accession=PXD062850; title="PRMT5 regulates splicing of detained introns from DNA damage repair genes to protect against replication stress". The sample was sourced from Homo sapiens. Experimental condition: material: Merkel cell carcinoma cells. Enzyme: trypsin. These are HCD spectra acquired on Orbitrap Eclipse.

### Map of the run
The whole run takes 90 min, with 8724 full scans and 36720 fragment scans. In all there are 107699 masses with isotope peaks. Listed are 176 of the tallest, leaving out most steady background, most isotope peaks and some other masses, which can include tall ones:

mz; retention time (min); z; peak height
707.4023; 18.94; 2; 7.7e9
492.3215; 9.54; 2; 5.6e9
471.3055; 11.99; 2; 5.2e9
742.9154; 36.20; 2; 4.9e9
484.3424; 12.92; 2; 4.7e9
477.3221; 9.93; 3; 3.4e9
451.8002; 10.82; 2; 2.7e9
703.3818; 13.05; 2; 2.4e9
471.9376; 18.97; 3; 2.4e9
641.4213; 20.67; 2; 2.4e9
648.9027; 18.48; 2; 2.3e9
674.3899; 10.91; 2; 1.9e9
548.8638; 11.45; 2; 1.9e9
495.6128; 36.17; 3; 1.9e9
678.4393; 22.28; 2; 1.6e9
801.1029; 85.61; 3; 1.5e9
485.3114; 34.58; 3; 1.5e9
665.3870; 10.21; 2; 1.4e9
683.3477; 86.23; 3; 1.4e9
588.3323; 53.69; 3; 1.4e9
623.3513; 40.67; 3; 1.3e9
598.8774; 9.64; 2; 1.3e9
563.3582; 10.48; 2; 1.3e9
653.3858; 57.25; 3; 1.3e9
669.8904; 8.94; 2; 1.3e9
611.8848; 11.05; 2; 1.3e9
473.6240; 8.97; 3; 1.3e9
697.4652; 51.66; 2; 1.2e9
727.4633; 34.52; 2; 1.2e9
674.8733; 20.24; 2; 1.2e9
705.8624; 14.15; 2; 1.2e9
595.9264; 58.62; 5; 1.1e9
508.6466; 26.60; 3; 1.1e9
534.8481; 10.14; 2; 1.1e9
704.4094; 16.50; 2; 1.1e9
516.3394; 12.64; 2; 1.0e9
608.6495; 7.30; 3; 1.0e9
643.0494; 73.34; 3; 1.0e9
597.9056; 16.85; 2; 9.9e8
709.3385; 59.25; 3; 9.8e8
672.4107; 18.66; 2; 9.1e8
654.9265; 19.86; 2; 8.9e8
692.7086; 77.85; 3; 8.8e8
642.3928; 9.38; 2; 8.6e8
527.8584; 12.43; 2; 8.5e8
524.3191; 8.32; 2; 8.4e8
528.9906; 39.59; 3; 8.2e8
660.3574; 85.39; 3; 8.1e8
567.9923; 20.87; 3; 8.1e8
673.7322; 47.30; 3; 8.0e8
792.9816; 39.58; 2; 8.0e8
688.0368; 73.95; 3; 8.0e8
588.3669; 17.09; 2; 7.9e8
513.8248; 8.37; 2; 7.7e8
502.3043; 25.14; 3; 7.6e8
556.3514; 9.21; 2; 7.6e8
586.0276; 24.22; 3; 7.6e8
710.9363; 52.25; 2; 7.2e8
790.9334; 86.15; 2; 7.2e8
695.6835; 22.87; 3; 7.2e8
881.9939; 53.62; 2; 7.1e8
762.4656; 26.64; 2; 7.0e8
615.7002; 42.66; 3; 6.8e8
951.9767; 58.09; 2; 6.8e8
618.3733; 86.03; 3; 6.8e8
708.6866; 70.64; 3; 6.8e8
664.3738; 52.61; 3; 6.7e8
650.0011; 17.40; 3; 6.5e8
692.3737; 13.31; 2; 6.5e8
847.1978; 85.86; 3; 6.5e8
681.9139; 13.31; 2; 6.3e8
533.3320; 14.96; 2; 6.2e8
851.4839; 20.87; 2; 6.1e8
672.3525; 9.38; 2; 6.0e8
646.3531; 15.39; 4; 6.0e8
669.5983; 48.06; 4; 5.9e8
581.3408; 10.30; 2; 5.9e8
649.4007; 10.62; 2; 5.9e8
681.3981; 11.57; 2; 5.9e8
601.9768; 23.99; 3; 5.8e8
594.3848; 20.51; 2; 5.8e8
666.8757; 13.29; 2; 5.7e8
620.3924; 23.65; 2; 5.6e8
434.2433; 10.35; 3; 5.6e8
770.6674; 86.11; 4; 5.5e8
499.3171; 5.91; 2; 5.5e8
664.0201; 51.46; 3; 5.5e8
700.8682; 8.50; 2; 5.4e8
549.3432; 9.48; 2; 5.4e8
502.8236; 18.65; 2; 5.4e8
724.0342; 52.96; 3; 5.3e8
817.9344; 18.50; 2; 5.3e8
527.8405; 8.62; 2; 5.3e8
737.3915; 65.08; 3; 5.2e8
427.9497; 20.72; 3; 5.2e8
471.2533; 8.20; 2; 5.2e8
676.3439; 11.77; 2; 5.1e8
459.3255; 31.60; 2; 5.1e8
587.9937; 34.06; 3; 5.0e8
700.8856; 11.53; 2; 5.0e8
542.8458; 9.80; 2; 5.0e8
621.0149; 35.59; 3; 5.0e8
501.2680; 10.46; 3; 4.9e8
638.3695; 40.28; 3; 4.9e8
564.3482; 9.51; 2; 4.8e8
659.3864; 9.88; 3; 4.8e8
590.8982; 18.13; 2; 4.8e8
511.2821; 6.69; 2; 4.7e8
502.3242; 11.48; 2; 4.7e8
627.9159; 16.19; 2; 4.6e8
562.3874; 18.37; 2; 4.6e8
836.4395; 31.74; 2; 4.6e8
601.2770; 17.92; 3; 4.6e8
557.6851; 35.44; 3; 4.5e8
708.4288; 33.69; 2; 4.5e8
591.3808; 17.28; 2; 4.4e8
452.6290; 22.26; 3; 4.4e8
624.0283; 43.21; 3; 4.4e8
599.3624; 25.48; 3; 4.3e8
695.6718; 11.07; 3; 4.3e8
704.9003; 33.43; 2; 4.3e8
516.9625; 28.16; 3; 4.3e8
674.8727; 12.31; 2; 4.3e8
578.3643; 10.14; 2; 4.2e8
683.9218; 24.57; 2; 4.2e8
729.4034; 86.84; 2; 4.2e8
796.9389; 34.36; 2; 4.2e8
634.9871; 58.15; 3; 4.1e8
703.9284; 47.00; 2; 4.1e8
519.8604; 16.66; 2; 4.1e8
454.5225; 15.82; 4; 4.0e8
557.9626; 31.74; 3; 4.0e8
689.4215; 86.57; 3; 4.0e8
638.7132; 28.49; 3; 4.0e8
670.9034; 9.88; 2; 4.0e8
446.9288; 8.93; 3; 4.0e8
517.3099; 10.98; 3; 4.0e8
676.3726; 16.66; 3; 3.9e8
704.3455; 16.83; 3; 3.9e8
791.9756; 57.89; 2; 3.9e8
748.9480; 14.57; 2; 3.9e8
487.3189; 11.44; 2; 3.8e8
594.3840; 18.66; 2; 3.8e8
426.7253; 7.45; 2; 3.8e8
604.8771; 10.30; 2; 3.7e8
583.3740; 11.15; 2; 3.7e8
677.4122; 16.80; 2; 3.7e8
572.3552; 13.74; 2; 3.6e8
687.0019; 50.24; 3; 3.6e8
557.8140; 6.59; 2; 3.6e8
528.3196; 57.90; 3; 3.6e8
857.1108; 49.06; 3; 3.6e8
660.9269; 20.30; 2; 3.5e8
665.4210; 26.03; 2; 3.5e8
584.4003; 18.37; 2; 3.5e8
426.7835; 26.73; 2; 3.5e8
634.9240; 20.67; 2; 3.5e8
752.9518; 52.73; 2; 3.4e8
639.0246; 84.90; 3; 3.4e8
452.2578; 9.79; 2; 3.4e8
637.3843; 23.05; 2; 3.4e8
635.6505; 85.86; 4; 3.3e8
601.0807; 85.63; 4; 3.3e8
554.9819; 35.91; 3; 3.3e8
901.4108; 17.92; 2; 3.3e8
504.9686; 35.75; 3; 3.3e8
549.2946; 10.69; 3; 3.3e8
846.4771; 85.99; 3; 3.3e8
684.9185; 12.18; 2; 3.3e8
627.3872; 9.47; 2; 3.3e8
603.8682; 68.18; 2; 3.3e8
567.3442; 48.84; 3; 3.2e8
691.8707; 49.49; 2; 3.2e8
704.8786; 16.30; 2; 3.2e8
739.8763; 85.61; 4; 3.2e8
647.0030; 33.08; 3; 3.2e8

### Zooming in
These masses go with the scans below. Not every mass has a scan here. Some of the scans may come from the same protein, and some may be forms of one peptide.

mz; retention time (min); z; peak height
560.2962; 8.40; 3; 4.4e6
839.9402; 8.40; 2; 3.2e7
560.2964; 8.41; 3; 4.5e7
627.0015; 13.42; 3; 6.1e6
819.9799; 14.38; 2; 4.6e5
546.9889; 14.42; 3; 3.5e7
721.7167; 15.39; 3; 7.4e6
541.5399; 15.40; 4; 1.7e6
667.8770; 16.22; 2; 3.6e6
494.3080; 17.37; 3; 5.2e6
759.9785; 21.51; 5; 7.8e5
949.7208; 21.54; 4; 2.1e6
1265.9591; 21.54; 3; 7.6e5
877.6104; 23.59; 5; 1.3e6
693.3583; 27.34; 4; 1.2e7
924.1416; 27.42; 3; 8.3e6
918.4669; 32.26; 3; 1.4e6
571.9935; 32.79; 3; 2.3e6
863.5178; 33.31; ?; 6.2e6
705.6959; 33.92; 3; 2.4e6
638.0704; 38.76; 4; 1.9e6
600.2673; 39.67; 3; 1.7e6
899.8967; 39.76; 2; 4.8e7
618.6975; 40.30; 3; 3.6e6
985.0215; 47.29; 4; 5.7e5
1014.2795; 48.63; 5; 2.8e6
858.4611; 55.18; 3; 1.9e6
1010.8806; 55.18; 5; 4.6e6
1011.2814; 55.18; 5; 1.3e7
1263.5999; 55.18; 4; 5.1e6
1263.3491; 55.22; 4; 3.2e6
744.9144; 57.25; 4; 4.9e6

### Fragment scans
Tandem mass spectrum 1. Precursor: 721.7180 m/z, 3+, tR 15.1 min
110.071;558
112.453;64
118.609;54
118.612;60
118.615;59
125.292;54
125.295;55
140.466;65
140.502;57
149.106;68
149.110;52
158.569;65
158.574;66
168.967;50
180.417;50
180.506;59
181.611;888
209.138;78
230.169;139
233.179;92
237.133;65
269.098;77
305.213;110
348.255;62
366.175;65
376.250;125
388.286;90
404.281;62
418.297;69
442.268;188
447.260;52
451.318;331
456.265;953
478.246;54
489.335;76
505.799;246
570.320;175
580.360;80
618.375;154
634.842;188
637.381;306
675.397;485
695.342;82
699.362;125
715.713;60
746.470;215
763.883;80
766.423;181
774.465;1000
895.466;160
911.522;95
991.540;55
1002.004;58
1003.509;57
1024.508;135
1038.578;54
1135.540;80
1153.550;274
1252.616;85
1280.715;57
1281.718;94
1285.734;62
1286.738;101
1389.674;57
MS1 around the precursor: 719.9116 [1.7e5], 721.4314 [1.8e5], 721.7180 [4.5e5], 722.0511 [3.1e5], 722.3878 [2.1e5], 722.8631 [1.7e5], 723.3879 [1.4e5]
Annotation: 451.318 y1 +K(tmtpro); 580.360 y2 +E; 637.381 y3 +G; 766.423 y4 +E; 895.466 y5 +E; 1024.508 y6 +E; 1153.550 y7 +E; 1252.616 y8 +V; 1389.674 y9 +H; 695.342 y9²⁺; 376.250 b1 +(tmtpro)-A; 489.335 b2 +L; 618.375 b3 +E; 675.397 b4 +G; 774.465 b5 +V; 911.522 b6 +H; 456.265 b6²⁺; 505.799 b7²⁺ +V; 570.320 b8²⁺ +E; 634.842 b9²⁺ +E; 699.362 b10²⁺ +E; 763.883 b11²⁺ +E; 1135.540 y7-H2O; 447.260 b6-H2O²⁺; 348.255 a1; 746.470 a5; 715.713 precursor-H2O³⁺; 209.138 internal VH-CO; 237.133 internal VH; 366.175 internal HVE; 110.071 Imm-H; 305.213 cleaved tag
Top candidate: (tmtpro)-ALEGVHVEEEEGEK(tmtpro)
P(correct): 99%
Source protein: Nuclear autoantigenic sperm protein (NASP, P49321)

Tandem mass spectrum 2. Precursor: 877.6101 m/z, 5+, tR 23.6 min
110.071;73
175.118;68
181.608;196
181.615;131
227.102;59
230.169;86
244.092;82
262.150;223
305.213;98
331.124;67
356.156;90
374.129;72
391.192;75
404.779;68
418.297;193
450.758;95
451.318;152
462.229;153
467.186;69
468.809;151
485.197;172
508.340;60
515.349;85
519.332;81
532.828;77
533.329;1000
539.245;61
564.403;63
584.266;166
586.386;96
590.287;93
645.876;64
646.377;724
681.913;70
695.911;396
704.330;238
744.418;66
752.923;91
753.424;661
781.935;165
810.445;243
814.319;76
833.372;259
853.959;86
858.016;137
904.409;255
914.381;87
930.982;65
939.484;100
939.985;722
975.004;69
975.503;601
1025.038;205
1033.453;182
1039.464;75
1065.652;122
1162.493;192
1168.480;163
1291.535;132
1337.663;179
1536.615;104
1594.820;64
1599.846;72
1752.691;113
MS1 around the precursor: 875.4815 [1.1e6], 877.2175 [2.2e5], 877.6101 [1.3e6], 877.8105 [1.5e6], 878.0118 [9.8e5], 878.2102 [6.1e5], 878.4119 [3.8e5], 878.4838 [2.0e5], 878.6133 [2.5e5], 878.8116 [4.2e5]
Annotation: 175.118 y1 +R; 262.150 y2 +S; 391.192 y3 +E; 462.229 y4 +A; 590.287 y5 +Q; 704.330 y6 +N; 833.372 y7 +E; 904.409 y8 +A; 1033.453 y9 +E; 1162.493 y10 +E; 1291.535 y11 +E; 1536.615 y13 +NM; 1752.691 y15 +SE; 1168.480 y21²⁺; 404.779 b2²⁺ +(tmtpro)-AK(tmtpro); 468.809 b3²⁺ +Q; 1065.652 b4 +E; 533.329 b4²⁺; 646.377 b6²⁺ +PE; 695.911 b7²⁺ +V; 753.424 b8²⁺ +N(deam); 781.935 b9²⁺ +G; 810.445 b10²⁺ +G; 853.959 b11²⁺ +S; 939.985 b13²⁺ +GD; 975.503 b14²⁺ +A; 1025.038 b15²⁺ +V; 744.418 b8-H2O²⁺; 930.982 b13-H2O²⁺; 227.102 internal EP; 244.092 internal NE; 331.124 internal SEN; 356.156 internal PSGN; 485.197 internal PSGNE; 584.266 internal PSGNEV; 305.213 cleaved tag
Top candidate: (tmtpro)-AK(tmtpro)QEPEVN(deam)GGSGDAVPSGNEVSENMEEEAENQAESR
P(correct): 98%
Source protein: Nuclear autoantigenic sperm protein (NASP, P49321)

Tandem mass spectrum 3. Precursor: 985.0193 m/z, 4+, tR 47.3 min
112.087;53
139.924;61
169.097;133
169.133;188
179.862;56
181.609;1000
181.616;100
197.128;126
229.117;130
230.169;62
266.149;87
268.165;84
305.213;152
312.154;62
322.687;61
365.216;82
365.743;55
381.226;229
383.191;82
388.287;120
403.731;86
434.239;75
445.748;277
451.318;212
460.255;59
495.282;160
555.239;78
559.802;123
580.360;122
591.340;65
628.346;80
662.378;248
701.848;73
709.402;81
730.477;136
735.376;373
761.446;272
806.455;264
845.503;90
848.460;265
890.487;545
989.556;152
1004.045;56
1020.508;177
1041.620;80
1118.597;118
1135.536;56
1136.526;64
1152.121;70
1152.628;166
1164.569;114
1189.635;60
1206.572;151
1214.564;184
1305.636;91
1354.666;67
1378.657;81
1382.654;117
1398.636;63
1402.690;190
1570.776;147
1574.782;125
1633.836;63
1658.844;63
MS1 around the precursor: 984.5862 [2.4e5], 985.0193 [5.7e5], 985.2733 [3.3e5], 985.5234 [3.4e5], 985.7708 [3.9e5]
Annotation: 451.318 y1 +K(tmtpro); 580.360 y2 +E; 709.402 y3 +E; 806.455 y4 +P; 403.731 y4²⁺; 1164.569 y8; 1378.657 y10 +DV; 1574.782 y12 +PV; 1004.045 y13²⁺ +K(tmtpro); 1152.628 y16²⁺ +PTV; 591.340 b3 +(tmtpro)-QGT; 662.378 b4 +A; 761.446 b5 +V; 890.487 b6 +E; 989.556 b7 +V; 1118.597 b8 +E; 1189.635 b9 +A; 312.154 internal PVD; 730.477 internal PTVK(tmtpro); 305.213 cleaved tag
Top candidate: (tmtpro)-QGTAVEVEAESLDPTVK(tmtpro)PVDVGGDEPEEK(tmtpro)
P(correct): 99%
Source protein: Nuclear autoantigenic sperm protein (NASP, P49321)

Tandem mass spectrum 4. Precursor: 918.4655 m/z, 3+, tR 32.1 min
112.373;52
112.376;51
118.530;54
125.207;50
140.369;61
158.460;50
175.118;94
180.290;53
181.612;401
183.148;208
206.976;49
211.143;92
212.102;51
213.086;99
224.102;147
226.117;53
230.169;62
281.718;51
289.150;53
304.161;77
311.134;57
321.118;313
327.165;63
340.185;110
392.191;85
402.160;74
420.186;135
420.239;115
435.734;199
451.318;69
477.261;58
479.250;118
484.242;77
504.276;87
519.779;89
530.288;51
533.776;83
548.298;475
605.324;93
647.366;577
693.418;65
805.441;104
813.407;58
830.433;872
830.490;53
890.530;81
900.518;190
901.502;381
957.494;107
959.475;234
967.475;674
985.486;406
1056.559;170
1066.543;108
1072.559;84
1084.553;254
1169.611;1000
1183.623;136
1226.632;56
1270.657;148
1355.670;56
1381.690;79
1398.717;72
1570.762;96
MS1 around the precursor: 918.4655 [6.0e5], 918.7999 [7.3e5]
Annotation: 175.118 y1 +R; 304.161 y2 +E; 504.276 y4 +SI; 605.324 y5 +T; 830.433 y7 +PQ; 959.475 y8 +E; 1072.559 y9 +I; 1169.611 y10 +P; 1270.657 y11 +T; 1398.717 y12 +Q; 1570.762 y14 +GD; 420.239 b1 +(tmtpro)-D; 477.261 b2 +G; 548.298 b3 +A; 647.366 b4 +V; 985.486 b8; 1084.553 b9 +V; 1183.623 b10 +V; 1355.670 b12 +GD; 813.407 y7-NH3; 1381.690 y12-NH3; 530.288 b3-H2O; 967.475 b8-H2O; 1066.543 b9-H2O; 957.494 a8; 1056.559 a9; 183.148 internal PI-CO; 211.143 internal PI; 226.117 internal PQ; 327.165 internal QTP; 340.185 internal PIE; 402.160 internal GDQT
Top candidate: (tmtpro)-DGAVN(-nh3)GPSVVGDQTPIEPQTSIER
P(correct): 70%
Source protein: Nuclear autoantigenic sperm protein (NASP, P49321), if the peptide is right

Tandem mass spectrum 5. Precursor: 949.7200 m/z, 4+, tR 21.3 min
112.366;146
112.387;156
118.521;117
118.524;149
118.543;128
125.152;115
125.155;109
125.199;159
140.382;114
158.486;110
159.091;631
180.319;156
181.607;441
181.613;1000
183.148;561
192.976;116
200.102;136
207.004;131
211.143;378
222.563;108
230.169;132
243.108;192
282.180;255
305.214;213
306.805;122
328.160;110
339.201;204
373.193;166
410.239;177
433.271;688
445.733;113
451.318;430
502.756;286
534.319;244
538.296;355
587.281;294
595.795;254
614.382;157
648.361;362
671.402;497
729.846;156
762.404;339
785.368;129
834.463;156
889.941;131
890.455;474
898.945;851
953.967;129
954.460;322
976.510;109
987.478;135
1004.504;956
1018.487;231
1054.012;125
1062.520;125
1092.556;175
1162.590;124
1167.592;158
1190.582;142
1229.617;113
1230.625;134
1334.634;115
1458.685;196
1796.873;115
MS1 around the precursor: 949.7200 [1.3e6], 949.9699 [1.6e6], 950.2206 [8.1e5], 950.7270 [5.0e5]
Annotation: 451.318 y1 +K(tmtpro); 614.382 y2 +Y; 671.402 y3 +G; 834.463 y4 +Y; 1092.556 y7 +SGN; 1229.617 y8 +H; 1458.685 y11 +GGD; 729.846 y11²⁺; 1796.873 y14 +PLQ; 898.945 y14²⁺; 1062.520 y17²⁺ +AQQ; 1167.592 y19²⁺ +PI; 433.271 b1 +(tmtpro)-Q; 534.319 b2 +T; 648.361 b3 +N; 762.404 b4 +N; 890.455 b5 +Q; 1004.504 b6 +N; 1190.582 b7 +W; 1334.634 b9 +GS; 785.368 y12-NH3²⁺; 889.941 y14-H2O²⁺; 953.967 y15-H2O²⁺; 954.460 y15-NH3²⁺; 1018.487 y16-NH3²⁺; 1054.012 y17-NH3²⁺; 987.478 b6-NH3; 976.510 a6; 1162.590 a7; 183.148 internal PI-CO; 200.102 internal AQ; 211.143 internal PI; 243.108 internal NQ; 282.180 internal PIA; 328.160 internal AQQ; 339.201 internal QPI; 410.239 internal QPIA; 538.296 internal PIAQQ; 159.091 Imm-W; 305.214 cleaved tag; 1230.625 y8 iso1
Top candidate: (tmtpro)-QTNNQNWGSQPIAQQPLQGGDHSGNYGYK(tmtpro)
P(correct): 99%
Source protein: Heterogeneous nuclear ribonucleoprotein Q (SYNCRIP, O60506)

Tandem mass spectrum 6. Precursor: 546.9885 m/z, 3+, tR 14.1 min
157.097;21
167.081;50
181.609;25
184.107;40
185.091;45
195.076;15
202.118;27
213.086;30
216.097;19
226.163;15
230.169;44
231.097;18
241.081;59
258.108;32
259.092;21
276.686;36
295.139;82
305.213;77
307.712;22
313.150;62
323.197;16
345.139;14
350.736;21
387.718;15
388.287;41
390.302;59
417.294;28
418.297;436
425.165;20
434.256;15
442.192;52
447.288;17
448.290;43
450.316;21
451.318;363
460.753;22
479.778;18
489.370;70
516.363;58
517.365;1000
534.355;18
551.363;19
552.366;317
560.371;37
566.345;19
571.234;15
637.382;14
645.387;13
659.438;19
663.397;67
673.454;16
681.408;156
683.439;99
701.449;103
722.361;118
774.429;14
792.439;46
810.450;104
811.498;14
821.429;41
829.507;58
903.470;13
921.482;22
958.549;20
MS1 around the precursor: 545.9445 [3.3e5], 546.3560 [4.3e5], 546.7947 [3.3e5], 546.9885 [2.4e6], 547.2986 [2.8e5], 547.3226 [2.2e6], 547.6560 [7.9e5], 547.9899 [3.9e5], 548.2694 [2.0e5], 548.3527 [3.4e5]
Annotation: 451.318 y1 +K(tmtpro); 226.163 y1²⁺; 552.366 y2 +T; 276.686 y2²⁺; 681.408 y3 +E; 810.450 y4 +E; 418.297 b1 +(tmtpro)-L; 517.365 b2 +V; 701.449 b4 +PS; 829.507 b5 +Q; 958.549 b6 +E; 534.355 y2-H2O; 663.397 y3-H2O; 792.439 y4-H2O; 921.482 y5-NH3; 460.753 y5-H2O²⁺; 683.439 b4-H2O; 811.498 b5-H2O; 390.302 a1; 489.370 a2; 673.454 a4; 157.097 internal PS-CO; 167.081 internal PS-H2O; 185.091 internal PS; 213.086 internal ET-H2O; 216.097 internal SQ; 231.097 internal ET; 241.081 internal EE-H2O; 258.108 internal QE; 259.092 internal EE; 295.139 internal PSQ-H2O; 313.150 internal PSQ; 345.139 internal SQE; 442.192 internal PSQE; 571.234 internal PSQEE; 305.213 cleaved tag
Top candidate: (tmtpro)-LVPSQEETK(tmtpro)
P(correct): 99%
Source protein: Nuclear autoantigenic sperm protein (NASP, P49321)

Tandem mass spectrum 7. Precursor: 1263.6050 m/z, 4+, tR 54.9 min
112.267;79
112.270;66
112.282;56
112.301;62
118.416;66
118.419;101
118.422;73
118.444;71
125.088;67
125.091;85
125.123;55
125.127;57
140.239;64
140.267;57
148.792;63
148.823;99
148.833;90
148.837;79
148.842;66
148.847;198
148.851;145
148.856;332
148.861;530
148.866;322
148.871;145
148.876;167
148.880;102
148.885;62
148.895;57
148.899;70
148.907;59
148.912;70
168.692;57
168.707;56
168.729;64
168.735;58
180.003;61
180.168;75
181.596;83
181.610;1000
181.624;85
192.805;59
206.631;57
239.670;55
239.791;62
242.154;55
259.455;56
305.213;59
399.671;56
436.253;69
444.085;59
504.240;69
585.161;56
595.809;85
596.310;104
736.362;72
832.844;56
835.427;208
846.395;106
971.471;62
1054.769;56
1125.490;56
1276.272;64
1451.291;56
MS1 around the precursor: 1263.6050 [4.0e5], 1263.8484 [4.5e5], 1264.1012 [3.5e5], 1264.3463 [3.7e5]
Annotation: 504.240 y4; 846.395 y7 +NID; 436.253 b1 +(tmtpro)-M; 736.362 b4 +ENG; 835.427 b5 +V; 305.213 cleaved tag
Top candidate: (tmtpro)-MENGVLGNALEGVHVEEEEGEK(tmtpro)TEDESLVENNDNIDEEAR isolated at M+1
P(correct): 55%
Source protein: Nuclear autoantigenic sperm protein (NASP, P49321), if the peptide is right

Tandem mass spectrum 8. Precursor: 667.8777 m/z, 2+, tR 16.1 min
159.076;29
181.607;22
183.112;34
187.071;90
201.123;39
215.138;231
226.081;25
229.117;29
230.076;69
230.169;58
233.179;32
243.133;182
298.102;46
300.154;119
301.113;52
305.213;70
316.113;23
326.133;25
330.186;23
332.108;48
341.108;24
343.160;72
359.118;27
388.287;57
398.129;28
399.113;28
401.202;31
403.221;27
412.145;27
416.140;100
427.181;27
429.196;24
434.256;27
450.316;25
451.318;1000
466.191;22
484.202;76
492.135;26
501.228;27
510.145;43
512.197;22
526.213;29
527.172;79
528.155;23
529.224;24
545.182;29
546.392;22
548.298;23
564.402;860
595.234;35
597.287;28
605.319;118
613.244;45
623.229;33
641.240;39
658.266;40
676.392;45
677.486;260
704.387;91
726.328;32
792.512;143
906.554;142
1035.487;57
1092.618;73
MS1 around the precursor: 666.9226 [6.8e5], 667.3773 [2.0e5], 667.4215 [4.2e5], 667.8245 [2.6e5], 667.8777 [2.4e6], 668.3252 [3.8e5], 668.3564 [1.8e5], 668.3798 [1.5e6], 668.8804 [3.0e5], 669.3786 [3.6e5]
Annotation: 451.318 y1 +K(tmtpro); 564.402 y2 +L; 677.486 y3 +L; 792.512 y4 +D; 906.554 y5 +N; 1092.618 y7 +GE; 243.133 b2 +LE; 300.154 b3 +G; 429.196 b4 +E; 658.266 b6 +ND; 546.392 y2-H2O; 526.213 b5-NH3; 641.240 b6-NH3; 215.138 a2; 401.202 a4; 159.076 internal EG-CO; 187.071 internal EG; 201.123 internal DL-CO; 229.117 internal DL; 230.076 internal ND; 298.102 internal EGE-H2O; 301.113 internal GEN; 316.113 internal EGE; 341.108 internal END-H2O; 343.160 internal NDL; 359.118 internal END; 416.140 internal GEND; 305.213 cleaved tag
Top candidate: LEGENDLLK(tmtpro)
P(correct): 99%
Source protein: Calcium-binding and coiled-coil domain-containing protein 2 (CALCOCO2, Q13137)

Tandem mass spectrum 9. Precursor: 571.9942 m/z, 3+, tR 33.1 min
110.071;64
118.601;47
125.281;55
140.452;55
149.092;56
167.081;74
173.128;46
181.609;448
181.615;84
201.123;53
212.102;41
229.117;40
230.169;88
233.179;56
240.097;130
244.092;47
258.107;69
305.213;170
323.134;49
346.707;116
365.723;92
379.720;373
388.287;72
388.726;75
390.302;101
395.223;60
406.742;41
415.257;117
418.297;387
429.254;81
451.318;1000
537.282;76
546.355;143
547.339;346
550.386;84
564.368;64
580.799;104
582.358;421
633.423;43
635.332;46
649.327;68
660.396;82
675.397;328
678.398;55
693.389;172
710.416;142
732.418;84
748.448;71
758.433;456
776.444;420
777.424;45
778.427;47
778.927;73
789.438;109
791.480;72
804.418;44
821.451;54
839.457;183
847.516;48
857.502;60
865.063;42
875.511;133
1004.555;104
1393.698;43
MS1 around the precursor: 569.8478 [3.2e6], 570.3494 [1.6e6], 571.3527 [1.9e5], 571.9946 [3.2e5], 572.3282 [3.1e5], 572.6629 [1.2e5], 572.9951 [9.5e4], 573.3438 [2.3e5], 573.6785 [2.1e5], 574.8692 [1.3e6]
Annotation: 451.318 y1 +K(tmtpro); 582.358 y2 +M; 710.416 y3 +Q; 839.457 y4 +E; 418.297 b1 +(tmtpro)-L; 547.339 b2 +E; 675.397 b3 +Q; 776.444 b4 +T; 875.511 b5 +V; 1004.555 b6 +E; 693.389 y3-NH3; 821.451 y4-H2O; 758.433 b4-H2O; 857.502 b5-H2O; 390.302 a1; 748.448 a4; 847.516 a5; 173.128 internal TV-CO; 201.123 internal TV; 229.117 internal VE; 240.097 internal EQ-H2O; 258.107 internal EQ; 305.213 cleaved tag
Top candidate: (tmtpro)-LEQTVEQMK(tmtpro)
P(correct): 99%
Source protein: Calcium-binding and coiled-coil domain-containing protein 2 (CALCOCO2, Q13137)

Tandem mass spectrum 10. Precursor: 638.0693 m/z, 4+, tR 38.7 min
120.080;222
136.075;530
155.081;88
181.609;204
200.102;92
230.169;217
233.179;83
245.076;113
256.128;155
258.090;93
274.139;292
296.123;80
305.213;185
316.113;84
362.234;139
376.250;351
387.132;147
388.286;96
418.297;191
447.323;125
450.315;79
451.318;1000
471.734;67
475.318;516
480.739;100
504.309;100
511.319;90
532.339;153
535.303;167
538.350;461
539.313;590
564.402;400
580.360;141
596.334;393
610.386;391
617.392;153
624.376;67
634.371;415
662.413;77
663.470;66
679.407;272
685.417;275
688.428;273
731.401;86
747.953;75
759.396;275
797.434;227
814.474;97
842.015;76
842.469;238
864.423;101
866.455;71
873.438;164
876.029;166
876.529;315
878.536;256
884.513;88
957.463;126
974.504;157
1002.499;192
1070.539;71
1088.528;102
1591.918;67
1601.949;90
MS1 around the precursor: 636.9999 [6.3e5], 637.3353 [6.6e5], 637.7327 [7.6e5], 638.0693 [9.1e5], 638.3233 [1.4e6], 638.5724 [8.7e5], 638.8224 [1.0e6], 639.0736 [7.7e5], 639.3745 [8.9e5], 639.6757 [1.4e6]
Annotation: 451.318 y1 +K(tmtpro); 538.350 y2 +S; 685.417 y3 +F; 884.513 y5 +AQ; 376.250 b1 +(tmtpro)-A; 539.313 b2 +Y; 596.334 b3 +G; 759.396 b4 +Y; 873.438 b5 +N; 1088.528 b7 +SQ; 511.319 a2; 731.401 a4; 316.113 internal DEA; 120.080 Imm-F; 136.075 Imm-Y; 305.213 cleaved tag
Top candidate: (tmtpro)-AYGYNSQYDEAVAQFSK(tmtpro)
P(correct): 90%
Source protein: Nuclear autoantigenic sperm protein (NASP, P49321)

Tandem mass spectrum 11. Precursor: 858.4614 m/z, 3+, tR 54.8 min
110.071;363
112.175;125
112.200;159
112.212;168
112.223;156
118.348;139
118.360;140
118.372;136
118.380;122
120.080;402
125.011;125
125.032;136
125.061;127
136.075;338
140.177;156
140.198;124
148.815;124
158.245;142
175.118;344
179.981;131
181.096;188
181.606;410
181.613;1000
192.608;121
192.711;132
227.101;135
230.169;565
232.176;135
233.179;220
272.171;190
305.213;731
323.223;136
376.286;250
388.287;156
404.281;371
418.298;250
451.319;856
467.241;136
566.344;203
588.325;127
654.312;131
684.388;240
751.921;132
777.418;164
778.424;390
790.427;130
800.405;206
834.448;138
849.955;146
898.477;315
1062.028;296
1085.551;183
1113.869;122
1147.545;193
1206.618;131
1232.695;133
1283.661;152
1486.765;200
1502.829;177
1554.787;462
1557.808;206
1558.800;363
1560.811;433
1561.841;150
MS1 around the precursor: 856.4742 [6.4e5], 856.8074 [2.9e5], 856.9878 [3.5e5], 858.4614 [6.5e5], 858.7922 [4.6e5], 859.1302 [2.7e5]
Annotation: no ion series assigned
Top candidate: none found

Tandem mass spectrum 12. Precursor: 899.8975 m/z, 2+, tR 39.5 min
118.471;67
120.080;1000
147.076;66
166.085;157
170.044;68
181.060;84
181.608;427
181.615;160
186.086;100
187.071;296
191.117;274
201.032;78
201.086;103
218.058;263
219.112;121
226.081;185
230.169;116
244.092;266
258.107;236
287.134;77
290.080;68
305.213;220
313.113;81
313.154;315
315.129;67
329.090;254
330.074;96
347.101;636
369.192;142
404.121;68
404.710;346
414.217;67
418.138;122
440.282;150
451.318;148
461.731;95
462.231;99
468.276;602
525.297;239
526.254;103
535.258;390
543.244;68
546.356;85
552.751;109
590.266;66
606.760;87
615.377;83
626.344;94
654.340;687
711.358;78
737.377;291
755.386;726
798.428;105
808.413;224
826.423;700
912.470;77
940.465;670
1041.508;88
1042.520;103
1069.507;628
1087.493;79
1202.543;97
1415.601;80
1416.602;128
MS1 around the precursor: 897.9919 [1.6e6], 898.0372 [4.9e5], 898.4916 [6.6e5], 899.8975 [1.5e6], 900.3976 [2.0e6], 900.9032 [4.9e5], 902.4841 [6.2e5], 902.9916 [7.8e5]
Annotation: 166.085 y1 +F; 313.154 y2 +F; 468.276 b1 +(tmtpro)-Y; 525.297 b2 +G; 654.340 b3 +E; 755.386 b4 +T; 826.423 b5 +A; 940.465 b6 +N; 1069.507 b7 +E; 1415.601 b10 +C(cam)GE; 737.377 b4-H2O; 808.413 b5-H2O; 440.282 a1; 626.344 a3; 798.428 a5; 912.470 a6; 1041.508 a7; 186.086 internal AN; 187.071 internal GE; 191.117 internal AF-CO; 201.086 internal EA; 218.058 internal C(cam)G; 219.112 internal AF; 226.081 internal NE-H2O; 244.092 internal NE; 258.107 internal GEA; 287.134 internal TAN; 290.080 internal EC(cam); 315.129 internal ANE; 329.090 internal EC(cam)G-H2O; 347.101 internal EC(cam)G; 404.121 internal NEC(cam); 418.138 internal C(cam)GEA; 120.080 Imm-F; 305.213 cleaved tag; 1042.520 a7 iso1; 1416.602 b10 iso1
Top candidate: (tmtpro)-YGETANEC(cam)GEAFF
P(correct): 99%
Source protein: Nuclear autoantigenic sperm protein (NASP, P49321)

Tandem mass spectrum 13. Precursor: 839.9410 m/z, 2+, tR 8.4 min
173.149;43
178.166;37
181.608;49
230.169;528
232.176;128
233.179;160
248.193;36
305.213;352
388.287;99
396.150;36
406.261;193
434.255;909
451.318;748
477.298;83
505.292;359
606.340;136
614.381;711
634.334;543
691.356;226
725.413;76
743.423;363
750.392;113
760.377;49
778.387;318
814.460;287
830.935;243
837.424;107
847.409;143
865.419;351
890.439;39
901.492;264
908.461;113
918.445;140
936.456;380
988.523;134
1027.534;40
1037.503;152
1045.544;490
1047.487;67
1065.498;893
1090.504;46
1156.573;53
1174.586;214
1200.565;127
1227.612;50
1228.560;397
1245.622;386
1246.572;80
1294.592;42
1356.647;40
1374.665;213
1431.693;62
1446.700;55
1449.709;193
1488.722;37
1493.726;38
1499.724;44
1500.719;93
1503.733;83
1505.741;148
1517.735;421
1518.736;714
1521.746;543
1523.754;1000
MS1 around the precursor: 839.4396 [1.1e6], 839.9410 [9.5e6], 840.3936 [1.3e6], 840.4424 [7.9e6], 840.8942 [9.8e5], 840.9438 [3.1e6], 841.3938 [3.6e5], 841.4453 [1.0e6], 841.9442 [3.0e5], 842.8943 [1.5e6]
Annotation: 451.318 y1 +K(tmtpro); 614.381 y2 +Y; 743.423 y3 +E; 814.460 y4 +A; 901.492 y5 +S; 988.523 y6 +S; 1045.544 y7 +G; 1174.586 y8 +E; 1245.622 y9 +A; 434.255 b1 +(tmtpro)-E; 505.292 b2 +A; 634.334 b3 +E; 691.356 b4 +G; 778.387 b5 +S; 865.419 b6 +S; 936.456 b7 +A; 1065.498 b8 +E; 1228.560 b9 +Y; 725.413 y3-H2O; 1027.534 y7-H2O; 1156.573 y8-H2O; 1227.612 y9-H2O; 760.377 b5-H2O; 847.409 b6-H2O; 918.445 b7-H2O; 1047.487 b8-H2O; 406.261 a1; 477.298 a2; 606.340 a3; 750.392 a5; 837.424 a6; 908.461 a7; 1037.503 a8; 1200.565 a9; 830.935 precursor-H2O²⁺; 305.213 cleaved tag
Top candidate: (tmtpro)-EAEGSSAEYK(tmtpro)
P(correct): 99%
Source protein: Nuclear autoantigenic sperm protein (NASP, P49321)

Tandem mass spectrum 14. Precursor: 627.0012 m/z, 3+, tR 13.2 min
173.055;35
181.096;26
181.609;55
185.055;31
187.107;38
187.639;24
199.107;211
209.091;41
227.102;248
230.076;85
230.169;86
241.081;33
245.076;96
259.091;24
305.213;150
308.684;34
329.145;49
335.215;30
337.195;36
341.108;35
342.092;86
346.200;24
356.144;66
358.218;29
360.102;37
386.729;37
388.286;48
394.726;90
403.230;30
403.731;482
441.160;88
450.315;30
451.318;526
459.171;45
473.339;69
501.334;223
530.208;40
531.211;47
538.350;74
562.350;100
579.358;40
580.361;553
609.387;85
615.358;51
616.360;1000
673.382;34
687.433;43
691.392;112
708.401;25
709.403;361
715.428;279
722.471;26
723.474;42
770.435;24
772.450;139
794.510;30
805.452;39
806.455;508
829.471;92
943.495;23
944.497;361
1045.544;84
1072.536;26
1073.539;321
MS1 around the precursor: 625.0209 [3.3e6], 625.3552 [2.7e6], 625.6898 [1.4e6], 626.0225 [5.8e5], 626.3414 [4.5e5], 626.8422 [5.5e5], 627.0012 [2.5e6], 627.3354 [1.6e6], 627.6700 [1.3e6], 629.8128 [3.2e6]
Against scan 3, this peptide measures about 2058.07 Da lighter. The peaks in common include that scan's y1, y2, y3, y4 and y4²⁺.
Annotation: 451.318 y1 +K(tmtpro); 580.361 y2 +E; 709.403 y3 +E; 806.455 y4 +P; 403.731 y4²⁺; 501.334 b2 +(tmtpro)-PV; 616.360 b3 +D; 715.428 b4 +V; 772.450 b5 +G; 829.471 b6 +G; 944.497 b7 +D; 1073.539 b8 +E; 562.350 y2-H2O; 691.392 y3-H2O; 346.200 y3-H2O²⁺; 394.726 y4-H2O²⁺; 473.339 a2; 687.433 a4; 1045.544 a8; 173.055 internal GD; 199.107 internal EP-CO; 209.091 internal EP-H2O; 227.102 internal EP; 230.076 internal GGD; 241.081 internal EE-H2O; 245.076 internal DE; 259.091 internal EE; 329.145 internal DVGG; 356.144 internal EPE; 305.213 cleaved tag
Top candidate: (tmtpro)-PVDVGGDEPEEK(tmtpro)
P(correct): 99%
Source protein: Nuclear autoantigenic sperm protein (NASP, P49321)

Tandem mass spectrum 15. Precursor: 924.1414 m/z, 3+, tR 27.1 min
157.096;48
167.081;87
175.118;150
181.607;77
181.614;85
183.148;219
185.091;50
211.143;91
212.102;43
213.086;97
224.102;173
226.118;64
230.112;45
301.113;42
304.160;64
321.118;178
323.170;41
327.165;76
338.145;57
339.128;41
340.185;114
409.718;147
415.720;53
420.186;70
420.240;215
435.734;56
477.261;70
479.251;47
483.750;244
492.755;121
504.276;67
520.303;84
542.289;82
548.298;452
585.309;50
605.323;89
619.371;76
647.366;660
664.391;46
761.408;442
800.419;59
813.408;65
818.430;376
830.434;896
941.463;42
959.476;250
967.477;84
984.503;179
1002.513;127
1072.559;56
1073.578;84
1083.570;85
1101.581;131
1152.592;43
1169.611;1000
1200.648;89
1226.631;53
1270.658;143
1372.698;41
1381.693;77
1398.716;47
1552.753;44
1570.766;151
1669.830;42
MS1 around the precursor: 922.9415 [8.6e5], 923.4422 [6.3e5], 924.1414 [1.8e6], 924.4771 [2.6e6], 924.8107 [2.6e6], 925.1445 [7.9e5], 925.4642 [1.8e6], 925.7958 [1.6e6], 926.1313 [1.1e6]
Annotation: 175.118 y1 +R; 304.160 y2 +E; 504.276 y4 +SI; 605.323 y5 +T; 830.434 y7 +PQ; 415.720 y7²⁺; 959.476 y8 +E; 1072.559 y9 +I; 1169.611 y10 +P; 585.309 y10²⁺; 1270.658 y11 +T; 1398.716 y12 +Q; 1570.766 y14 +GD; 1669.830 y15 +V; 420.240 b1 +(tmtpro)-D; 477.261 b2 +G; 548.298 b3 +A; 647.366 b4 +V; 761.408 b5 +N; 818.430 b6 +G; 1002.513 b8 +PS; 1101.581 b9 +V; 1200.648 b10 +V; 1372.698 b12 +GD; 813.408 y7-NH3; 941.463 y8-H2O; 1152.592 y10-NH3; 1381.693 y12-NH3; 1552.753 y14-H2O; 800.419 b6-H2O; 984.503 b8-H2O; 1083.570 b9-H2O; 520.303 a3; 619.371 a4; 157.096 internal VG; 167.081 internal PS-H2O; 183.148 internal PI-CO; 185.091 internal PS; 211.143 internal PI; 212.102 internal QT-H2O; 226.118 internal PQ; 230.112 internal QT; 301.113 internal GDQ; 327.165 internal QTP; 340.185 internal PIE
Top candidate: (tmtpro)-DGAVNGPSVVGDQTPIEPQTSIER
P(correct): 99%
Source protein: Nuclear autoantigenic sperm protein (NASP, P49321)

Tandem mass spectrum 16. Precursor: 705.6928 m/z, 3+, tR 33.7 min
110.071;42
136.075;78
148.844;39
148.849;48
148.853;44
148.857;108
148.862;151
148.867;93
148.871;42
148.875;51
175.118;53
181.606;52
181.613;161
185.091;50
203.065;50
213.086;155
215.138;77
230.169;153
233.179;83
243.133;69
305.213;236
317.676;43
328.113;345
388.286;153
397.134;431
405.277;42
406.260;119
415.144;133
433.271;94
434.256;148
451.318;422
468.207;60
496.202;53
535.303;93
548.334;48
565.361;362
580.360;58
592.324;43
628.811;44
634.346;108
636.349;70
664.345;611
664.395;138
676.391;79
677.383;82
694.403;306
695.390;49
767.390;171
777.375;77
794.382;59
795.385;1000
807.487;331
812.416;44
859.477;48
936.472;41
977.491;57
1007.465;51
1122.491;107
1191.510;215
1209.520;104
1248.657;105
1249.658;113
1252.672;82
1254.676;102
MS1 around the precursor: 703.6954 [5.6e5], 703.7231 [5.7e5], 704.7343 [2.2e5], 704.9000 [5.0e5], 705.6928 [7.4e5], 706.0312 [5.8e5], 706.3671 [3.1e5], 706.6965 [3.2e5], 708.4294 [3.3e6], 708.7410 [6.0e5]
Annotation: 451.318 y1 +K(tmtpro); 565.361 y2 +N; 694.403 y3 +E; 807.487 y4 +L; 406.260 b1 +(tmtpro)-T; 535.303 b2 +E; 664.345 b3 +E; 795.385 b4 +M; 1007.465 b6 +PN(deam); 1122.491 b7 +D; 1209.520 b8 +S; 548.334 y2-NH3; 676.391 y3-H2O; 677.383 y3-NH3; 777.375 b4-H2O; 1191.510 b8-H2O; 636.349 a3; 767.390 a4; 185.091 internal PN(deam)-CO; 203.065 internal DS; 213.086 internal PN(deam); 215.138 internal LE-CO; 243.133 internal LE; 328.113 internal PN(deam)D; 415.144 internal PN(deam)DS; 305.213 cleaved tag
Top candidate: (tmtpro)-TEEMPN(deam)DSVLENK(tmtpro)
P(correct): 95%
Source protein: Nuclear autoantigenic sperm protein (NASP, P49321)

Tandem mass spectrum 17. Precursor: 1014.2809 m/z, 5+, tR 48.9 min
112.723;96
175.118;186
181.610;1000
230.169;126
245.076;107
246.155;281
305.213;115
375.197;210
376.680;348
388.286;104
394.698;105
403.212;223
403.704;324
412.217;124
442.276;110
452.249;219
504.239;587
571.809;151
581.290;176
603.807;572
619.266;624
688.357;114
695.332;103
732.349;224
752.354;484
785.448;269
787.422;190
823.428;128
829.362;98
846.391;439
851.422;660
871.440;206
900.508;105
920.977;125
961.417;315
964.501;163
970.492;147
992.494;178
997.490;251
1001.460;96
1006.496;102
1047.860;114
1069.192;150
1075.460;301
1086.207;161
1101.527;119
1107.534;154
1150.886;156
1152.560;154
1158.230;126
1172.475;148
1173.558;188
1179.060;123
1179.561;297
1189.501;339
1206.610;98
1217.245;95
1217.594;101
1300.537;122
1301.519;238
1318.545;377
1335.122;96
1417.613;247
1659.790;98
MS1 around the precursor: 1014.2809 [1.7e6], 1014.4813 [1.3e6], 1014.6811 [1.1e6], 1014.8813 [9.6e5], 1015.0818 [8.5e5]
Annotation: 175.118 y1 +R; 246.155 y2 +A; 375.197 y3 +E; 504.239 y4 +E; 619.266 y5 +D; 732.349 y6 +I; 846.391 y7 +N; 961.417 y8 +D; 1075.460 y9 +N; 1189.501 y10 +N; 1318.545 y11 +E; 1417.613 y12 +V; 452.249 b1 +(tmtpro)-M(ox); 581.290 b2 +E; 695.332 b3 +N; 752.354 b4 +G; 851.422 b5 +V; 964.501 b6 +L; 1206.610 b9 +GNA; 871.440 b14²⁺; 920.977 b15²⁺ +V; 1179.060 b19²⁺; 992.494 b22³⁺ +GEK(tmtpro); 1069.192 b24³⁺ +TE; 1107.534 b25³⁺ +D; 1179.561 b27³⁺ +ES; 1217.245 b28³⁺ +L; 829.362 y7-NH3; 1172.475 y10-NH3; 1300.537 y11-H2O; 1301.519 y11-NH3; 688.357 b4-CH4SO; 787.422 b5-CH4SO; 900.508 b6-CH4SO; 823.428 a5; 245.076 internal ED; 305.213 cleaved tag
Top candidate: (tmtpro)-M(ox)ENGVLGNALEGVHVEEEEGEK(tmtpro)TEDESLVENNDNIDEEAR isolated at M+1
P(correct): 99%
Source protein: Nuclear autoantigenic sperm protein (NASP, P49321)

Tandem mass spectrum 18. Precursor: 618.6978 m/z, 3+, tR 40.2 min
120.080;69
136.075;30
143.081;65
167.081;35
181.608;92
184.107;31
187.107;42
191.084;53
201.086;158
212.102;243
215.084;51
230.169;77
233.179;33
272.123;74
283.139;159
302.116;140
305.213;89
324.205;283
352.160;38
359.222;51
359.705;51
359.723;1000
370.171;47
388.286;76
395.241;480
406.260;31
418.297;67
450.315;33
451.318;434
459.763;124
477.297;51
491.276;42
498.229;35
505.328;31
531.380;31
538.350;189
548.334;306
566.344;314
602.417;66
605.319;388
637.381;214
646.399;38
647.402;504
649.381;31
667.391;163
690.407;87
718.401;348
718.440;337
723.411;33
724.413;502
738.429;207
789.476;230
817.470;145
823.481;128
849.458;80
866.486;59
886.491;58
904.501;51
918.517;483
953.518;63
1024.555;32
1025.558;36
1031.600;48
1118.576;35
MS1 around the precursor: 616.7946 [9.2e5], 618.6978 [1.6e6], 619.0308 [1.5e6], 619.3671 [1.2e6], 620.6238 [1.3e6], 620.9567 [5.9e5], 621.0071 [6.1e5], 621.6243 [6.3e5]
Annotation: 451.318 y1 +K(tmtpro); 566.344 y2 +D; 637.381 y3 +A; 724.413 y4 +S; 823.481 y5 +V; 406.260 b1 +(tmtpro)-T; 477.297 b2 +A; 548.334 b3 +A; 647.402 b4 +V; 718.440 b5 +A; 789.476 b6 +A; 918.517 b7 +E; 1031.600 b8 +L; 272.123 internal AAE; 305.213 cleaved tag
Top candidate: (tmtpro)-TAAVAAELVSADK(tmtpro)
P(correct): 99%
Source protein: Nuclear autoantigenic sperm protein (NASP, P49321)

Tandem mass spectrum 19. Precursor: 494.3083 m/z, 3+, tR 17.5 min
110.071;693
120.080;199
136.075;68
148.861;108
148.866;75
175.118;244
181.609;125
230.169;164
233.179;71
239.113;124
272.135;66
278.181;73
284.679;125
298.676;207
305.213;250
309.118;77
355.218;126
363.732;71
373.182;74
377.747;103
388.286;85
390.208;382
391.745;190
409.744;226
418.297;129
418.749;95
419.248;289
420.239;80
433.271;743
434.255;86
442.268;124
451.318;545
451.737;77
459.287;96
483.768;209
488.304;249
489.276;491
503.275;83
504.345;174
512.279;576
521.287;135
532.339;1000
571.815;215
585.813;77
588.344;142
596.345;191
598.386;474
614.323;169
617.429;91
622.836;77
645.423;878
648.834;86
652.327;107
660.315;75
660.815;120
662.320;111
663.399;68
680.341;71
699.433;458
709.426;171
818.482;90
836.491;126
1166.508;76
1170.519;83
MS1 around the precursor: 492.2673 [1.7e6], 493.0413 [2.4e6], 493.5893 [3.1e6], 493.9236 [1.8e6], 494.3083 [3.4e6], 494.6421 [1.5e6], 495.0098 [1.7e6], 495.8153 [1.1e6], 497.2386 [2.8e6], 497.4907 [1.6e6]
Annotation: 451.318 y1 +K(tmtpro); 598.386 y2 +F; 699.433 y3 +T; 836.491 y4 +H; 418.749 y4²⁺; 433.271 b1 +(tmtpro)-Q; 532.339 b2 +V; 645.423 b3 +L; 391.745 b4²⁺ +H; 442.268 b5²⁺ +T; 818.482 y4-H2O; 409.744 y4-H2O²⁺; 504.345 a2; 617.429 a3; 488.304 precursor-H2O³⁺; 239.113 internal HT; 110.071 Imm-H; 120.080 Imm-F; 305.213 cleaved tag
Top candidate: (tmtpro)-QVLHTFK(tmtpro)
P(correct): 99%
Source protein: Fibronectin type III and SPRY domain-containing protein 1 (FSD1, Q9BTV5)

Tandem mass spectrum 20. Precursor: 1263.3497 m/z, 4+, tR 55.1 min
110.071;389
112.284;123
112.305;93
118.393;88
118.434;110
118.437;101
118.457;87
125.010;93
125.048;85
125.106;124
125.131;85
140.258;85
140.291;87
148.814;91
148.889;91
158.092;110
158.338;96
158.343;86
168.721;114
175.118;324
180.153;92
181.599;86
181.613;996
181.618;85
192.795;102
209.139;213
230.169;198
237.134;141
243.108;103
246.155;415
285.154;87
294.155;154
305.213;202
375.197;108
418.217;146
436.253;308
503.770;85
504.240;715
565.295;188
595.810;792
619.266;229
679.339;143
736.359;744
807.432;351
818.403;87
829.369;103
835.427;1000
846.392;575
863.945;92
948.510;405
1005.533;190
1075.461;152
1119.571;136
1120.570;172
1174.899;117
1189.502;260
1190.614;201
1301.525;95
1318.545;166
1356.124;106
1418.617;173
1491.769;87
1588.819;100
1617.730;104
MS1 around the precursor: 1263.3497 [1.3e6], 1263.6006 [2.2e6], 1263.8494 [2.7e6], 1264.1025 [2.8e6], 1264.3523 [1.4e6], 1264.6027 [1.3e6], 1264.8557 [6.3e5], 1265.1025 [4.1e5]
Annotation: 175.118 y1 +R; 246.155 y2 +A; 375.197 y3 +E; 504.240 y4 +E; 619.266 y5 +D; 846.392 y7 +NI; 1075.461 y9 +ND; 1189.502 y10 +N; 1318.545 y11 +E; 1617.730 y14 +SLV; 436.253 b1 +(tmtpro)-M; 565.295 b2 +E; 679.339 b3 +N; 736.359 b4 +G; 835.427 b5 +V; 948.510 b6 +L; 1005.533 b7 +G; 1119.571 b8 +N; 1190.614 b9 +A; 1588.819 b13; 158.092 y1-NH3; 829.369 y7-NH3; 1301.525 y11-NH3; 818.403 b5-NH3; 807.432 a5; 209.139 internal VH-CO; 237.134 internal VH; 243.108 internal GNA; 285.154 internal LGN; 294.155 internal GVH; 110.071 Imm-H; 305.213 cleaved tag; 1120.570 b8 iso1
Top candidate: (tmtpro)-MENGVLGNALEGVHVEEEEGEK(tmtpro)TEDESLVENNDNIDEEAR
P(correct): 99%
Source protein: Nuclear autoantigenic sperm protein (NASP, P49321)

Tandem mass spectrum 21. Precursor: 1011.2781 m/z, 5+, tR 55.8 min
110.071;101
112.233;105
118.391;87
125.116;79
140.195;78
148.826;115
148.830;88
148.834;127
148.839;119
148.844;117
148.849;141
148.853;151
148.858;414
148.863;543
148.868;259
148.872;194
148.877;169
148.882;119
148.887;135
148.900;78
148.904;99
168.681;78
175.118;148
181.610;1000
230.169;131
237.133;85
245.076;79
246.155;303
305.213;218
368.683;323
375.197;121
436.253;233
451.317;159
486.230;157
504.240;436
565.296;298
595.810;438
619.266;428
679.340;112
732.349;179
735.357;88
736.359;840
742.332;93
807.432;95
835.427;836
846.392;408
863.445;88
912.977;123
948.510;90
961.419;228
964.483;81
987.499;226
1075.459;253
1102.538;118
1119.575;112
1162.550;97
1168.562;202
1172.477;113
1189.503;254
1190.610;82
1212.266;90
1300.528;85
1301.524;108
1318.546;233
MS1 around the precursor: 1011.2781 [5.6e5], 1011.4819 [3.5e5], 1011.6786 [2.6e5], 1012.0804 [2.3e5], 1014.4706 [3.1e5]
Annotation: 175.118 y1 +R; 246.155 y2 +A; 375.197 y3 +E; 504.240 y4 +E; 619.266 y5 +D; 732.349 y6 +I; 846.392 y7 +N; 961.419 y8 +D; 1075.459 y9 +N; 1189.503 y10 +N; 1318.546 y11 +E; 436.253 b1 +(tmtpro)-M; 565.296 b2 +E; 679.340 b3 +N; 736.359 b4 +G; 835.427 b5 +V; 948.510 b6 +L; 1119.575 b8 +GN; 1190.610 b9 +A; 863.445 b14²⁺; 912.977 b15²⁺ +V; 486.230 y4-H2O; 1172.477 y10-NH3; 1300.528 y11-H2O; 1301.524 y11-NH3; 1102.538 b8-NH3; 1162.550 b19-NH3²⁺; 807.432 a5; 237.133 internal VH; 245.076 internal ED; 110.071 Imm-H; 305.213 cleaved tag
Top candidate: (tmtpro)-MENGVLGNALEGVHVEEEEGEK(tmtpro)TEDESLVENNDNIDEEAR isolated at M+2
P(correct): 99%
Source protein: Nuclear autoantigenic sperm protein (NASP, P49321)

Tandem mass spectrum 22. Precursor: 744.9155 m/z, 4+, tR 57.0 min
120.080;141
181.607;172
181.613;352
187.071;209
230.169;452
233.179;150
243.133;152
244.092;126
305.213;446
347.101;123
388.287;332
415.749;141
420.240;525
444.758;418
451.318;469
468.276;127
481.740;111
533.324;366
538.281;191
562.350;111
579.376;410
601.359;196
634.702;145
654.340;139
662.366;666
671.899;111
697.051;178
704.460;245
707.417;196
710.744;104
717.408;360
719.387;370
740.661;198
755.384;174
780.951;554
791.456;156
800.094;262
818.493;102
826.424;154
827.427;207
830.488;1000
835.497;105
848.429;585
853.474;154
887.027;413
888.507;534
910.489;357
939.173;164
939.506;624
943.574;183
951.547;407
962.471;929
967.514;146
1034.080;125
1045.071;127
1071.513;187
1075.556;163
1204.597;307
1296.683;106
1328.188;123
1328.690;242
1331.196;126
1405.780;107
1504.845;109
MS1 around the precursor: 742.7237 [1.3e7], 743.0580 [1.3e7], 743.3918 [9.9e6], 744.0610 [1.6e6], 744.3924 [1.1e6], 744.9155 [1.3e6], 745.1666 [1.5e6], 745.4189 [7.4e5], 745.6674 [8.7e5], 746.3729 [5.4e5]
Annotation: 451.318 y1 +K(tmtpro); 579.376 y2 +Q; 910.489 y5 +PPD(na); 671.899 y6²⁺ +K(tmtpro); 707.417 y7²⁺ +A; 780.951 y8²⁺ +F; 830.488 y9²⁺ +V; 887.027 y10²⁺ +I; 951.547 y11²⁺ +E; 634.702 y11³⁺; 420.240 b1 +(tmtpro)-D; 533.324 b2 +L; 662.366 b3 +E; 719.387 b4 +G; 848.429 b5 +E; 962.471 b6 +N; 1075.556 b7 +I; 1204.597 b8 +E; 1034.080 b13²⁺; 562.350 y2-NH3; 740.661 precursor-NH3⁴⁺; 187.071 internal EG; 243.133 internal LE; 244.092 internal EN; 120.080 Imm-F; 305.213 cleaved tag
Top candidate: (tmtpro)-DLEGENIEIVFAK(tmtpro)PPDQK(tmtpro) with a sodium ion in place of a proton (+21.982 Da); the site is not settled
P(correct): 90%
Source protein: Heterogeneous nuclear ribonucleoprotein Q (SYNCRIP, O60506)

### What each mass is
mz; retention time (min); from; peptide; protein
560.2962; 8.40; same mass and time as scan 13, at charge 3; (tmtpro)-EAEGSSAEYK(tmtpro); NASP
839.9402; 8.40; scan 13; (tmtpro)-EAEGSSAEYK(tmtpro); NASP
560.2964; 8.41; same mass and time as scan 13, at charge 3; (tmtpro)-EAEGSSAEYK(tmtpro); NASP
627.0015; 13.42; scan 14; (tmtpro)-PVDVGGDEPEEK(tmtpro); NASP
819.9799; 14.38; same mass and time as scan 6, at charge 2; (tmtpro)-LVPSQEETK(tmtpro); NASP
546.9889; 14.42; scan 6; (tmtpro)-LVPSQEETK(tmtpro); NASP
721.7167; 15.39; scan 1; (tmtpro)-ALEGVHVEEEEGEK(tmtpro); NASP
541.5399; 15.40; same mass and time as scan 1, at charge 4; (tmtpro)-ALEGVHVEEEEGEK(tmtpro); NASP
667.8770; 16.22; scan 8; LEGENDLLK(tmtpro); CALCOCO2
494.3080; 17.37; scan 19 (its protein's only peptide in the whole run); (tmtpro)-QVLHTFK(tmtpro); FSD1 (rests on one peptide)
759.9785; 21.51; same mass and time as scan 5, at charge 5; (tmtpro)-QTNNQNWGSQPIAQQPLQGGDHSGNYGYK(tmtpro); SYNCRIP
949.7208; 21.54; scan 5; (tmtpro)-QTNNQNWGSQPIAQQPLQGGDHSGNYGYK(tmtpro); SYNCRIP
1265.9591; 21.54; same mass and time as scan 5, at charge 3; (tmtpro)-QTNNQNWGSQPIAQQPLQGGDHSGNYGYK(tmtpro); SYNCRIP
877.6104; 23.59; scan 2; (tmtpro)-AK(tmtpro)QEPEVN(deam)GGSGDAVPSGNEVSENMEEEAENQAESR; NASP
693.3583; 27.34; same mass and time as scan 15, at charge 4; (tmtpro)-DGAVNGPSVVGDQTPIEPQTSIER; NASP
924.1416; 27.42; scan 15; (tmtpro)-DGAVNGPSVVGDQTPIEPQTSIER; NASP
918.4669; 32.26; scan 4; (tmtpro)-DGAVN(-nh3)GPSVVGDQTPIEPQTSIER (uncertain); NASP, if the peptide is right
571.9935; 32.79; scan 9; (tmtpro)-LEQTVEQMK(tmtpro); CALCOCO2
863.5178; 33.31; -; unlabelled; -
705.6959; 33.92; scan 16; (tmtpro)-TEEMPN(deam)DSVLENK(tmtpro); NASP
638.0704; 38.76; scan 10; (tmtpro)-AYGYNSQYDEAVAQFSK(tmtpro); NASP
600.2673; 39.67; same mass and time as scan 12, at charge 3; (tmtpro)-YGETANEC(cam)GEAFF; NASP
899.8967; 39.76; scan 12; (tmtpro)-YGETANEC(cam)GEAFF; NASP
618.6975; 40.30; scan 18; (tmtpro)-TAAVAAELVSADK(tmtpro); NASP
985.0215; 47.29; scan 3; (tmtpro)-QGTAVEVEAESLDPTVK(tmtpro)PVDVGGDEPEEK(tmtpro); NASP
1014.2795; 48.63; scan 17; (tmtpro)-M(ox)ENGVLGNALEGVHVEEEEGEK(tmtpro)TEDESLVENNDNIDEEAR isolated at M+1; NASP
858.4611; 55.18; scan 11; unlabelled; -
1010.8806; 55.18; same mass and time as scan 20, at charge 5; (tmtpro)-MENGVLGNALEGVHVEEEEGEK(tmtpro)TEDESLVENNDNIDEEAR; NASP
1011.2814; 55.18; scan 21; (tmtpro)-MENGVLGNALEGVHVEEEEGEK(tmtpro)TEDESLVENNDNIDEEAR isolated at M+2; NASP
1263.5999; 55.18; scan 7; (tmtpro)-MENGVLGNALEGVHVEEEEGEK(tmtpro)TEDESLVENNDNIDEEAR isolated at M+1 (uncertain); NASP, if the peptide is right
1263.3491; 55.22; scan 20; (tmtpro)-MENGVLGNALEGVHVEEEEGEK(tmtpro)TEDESLVENNDNIDEEAR; NASP
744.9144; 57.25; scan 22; (tmtpro)-DLEGENIEIVFAK(tmtpro)PPDQK(tmtpro), carrying a sodium ion in place of a proton (+21.982 Da) at an undetermined site; SYNCRIP

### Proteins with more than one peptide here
- Scans 1, 2, 3, 6, 10, 12, 13, 14, 15, 16, 17, 18, 20 and 21: 12 peptides of Nuclear autoantigenic sperm protein (NASP, P49321). These scans cover residues 8-20, 77-89, 101-140, 289-317, 377-400, 418-426, 490-502, 593-609, 627-636 and 735-770 of its 788 residues. Scans 4 and 7 may belong here too.
- Scans 5 and 22: 2 peptides of Heterogeneous nuclear ribonucleoprotein Q (SYNCRIP, O60506). These scans cover residues 395-412 and 579-607 of its 623 residues.
- Scans 8 and 9: 2 peptides of Calcium-binding and coiled-coil domain-containing protein 2 (CALCOCO2, Q13137). These scans cover residues 282-290 and 331-339 of its 446 residues.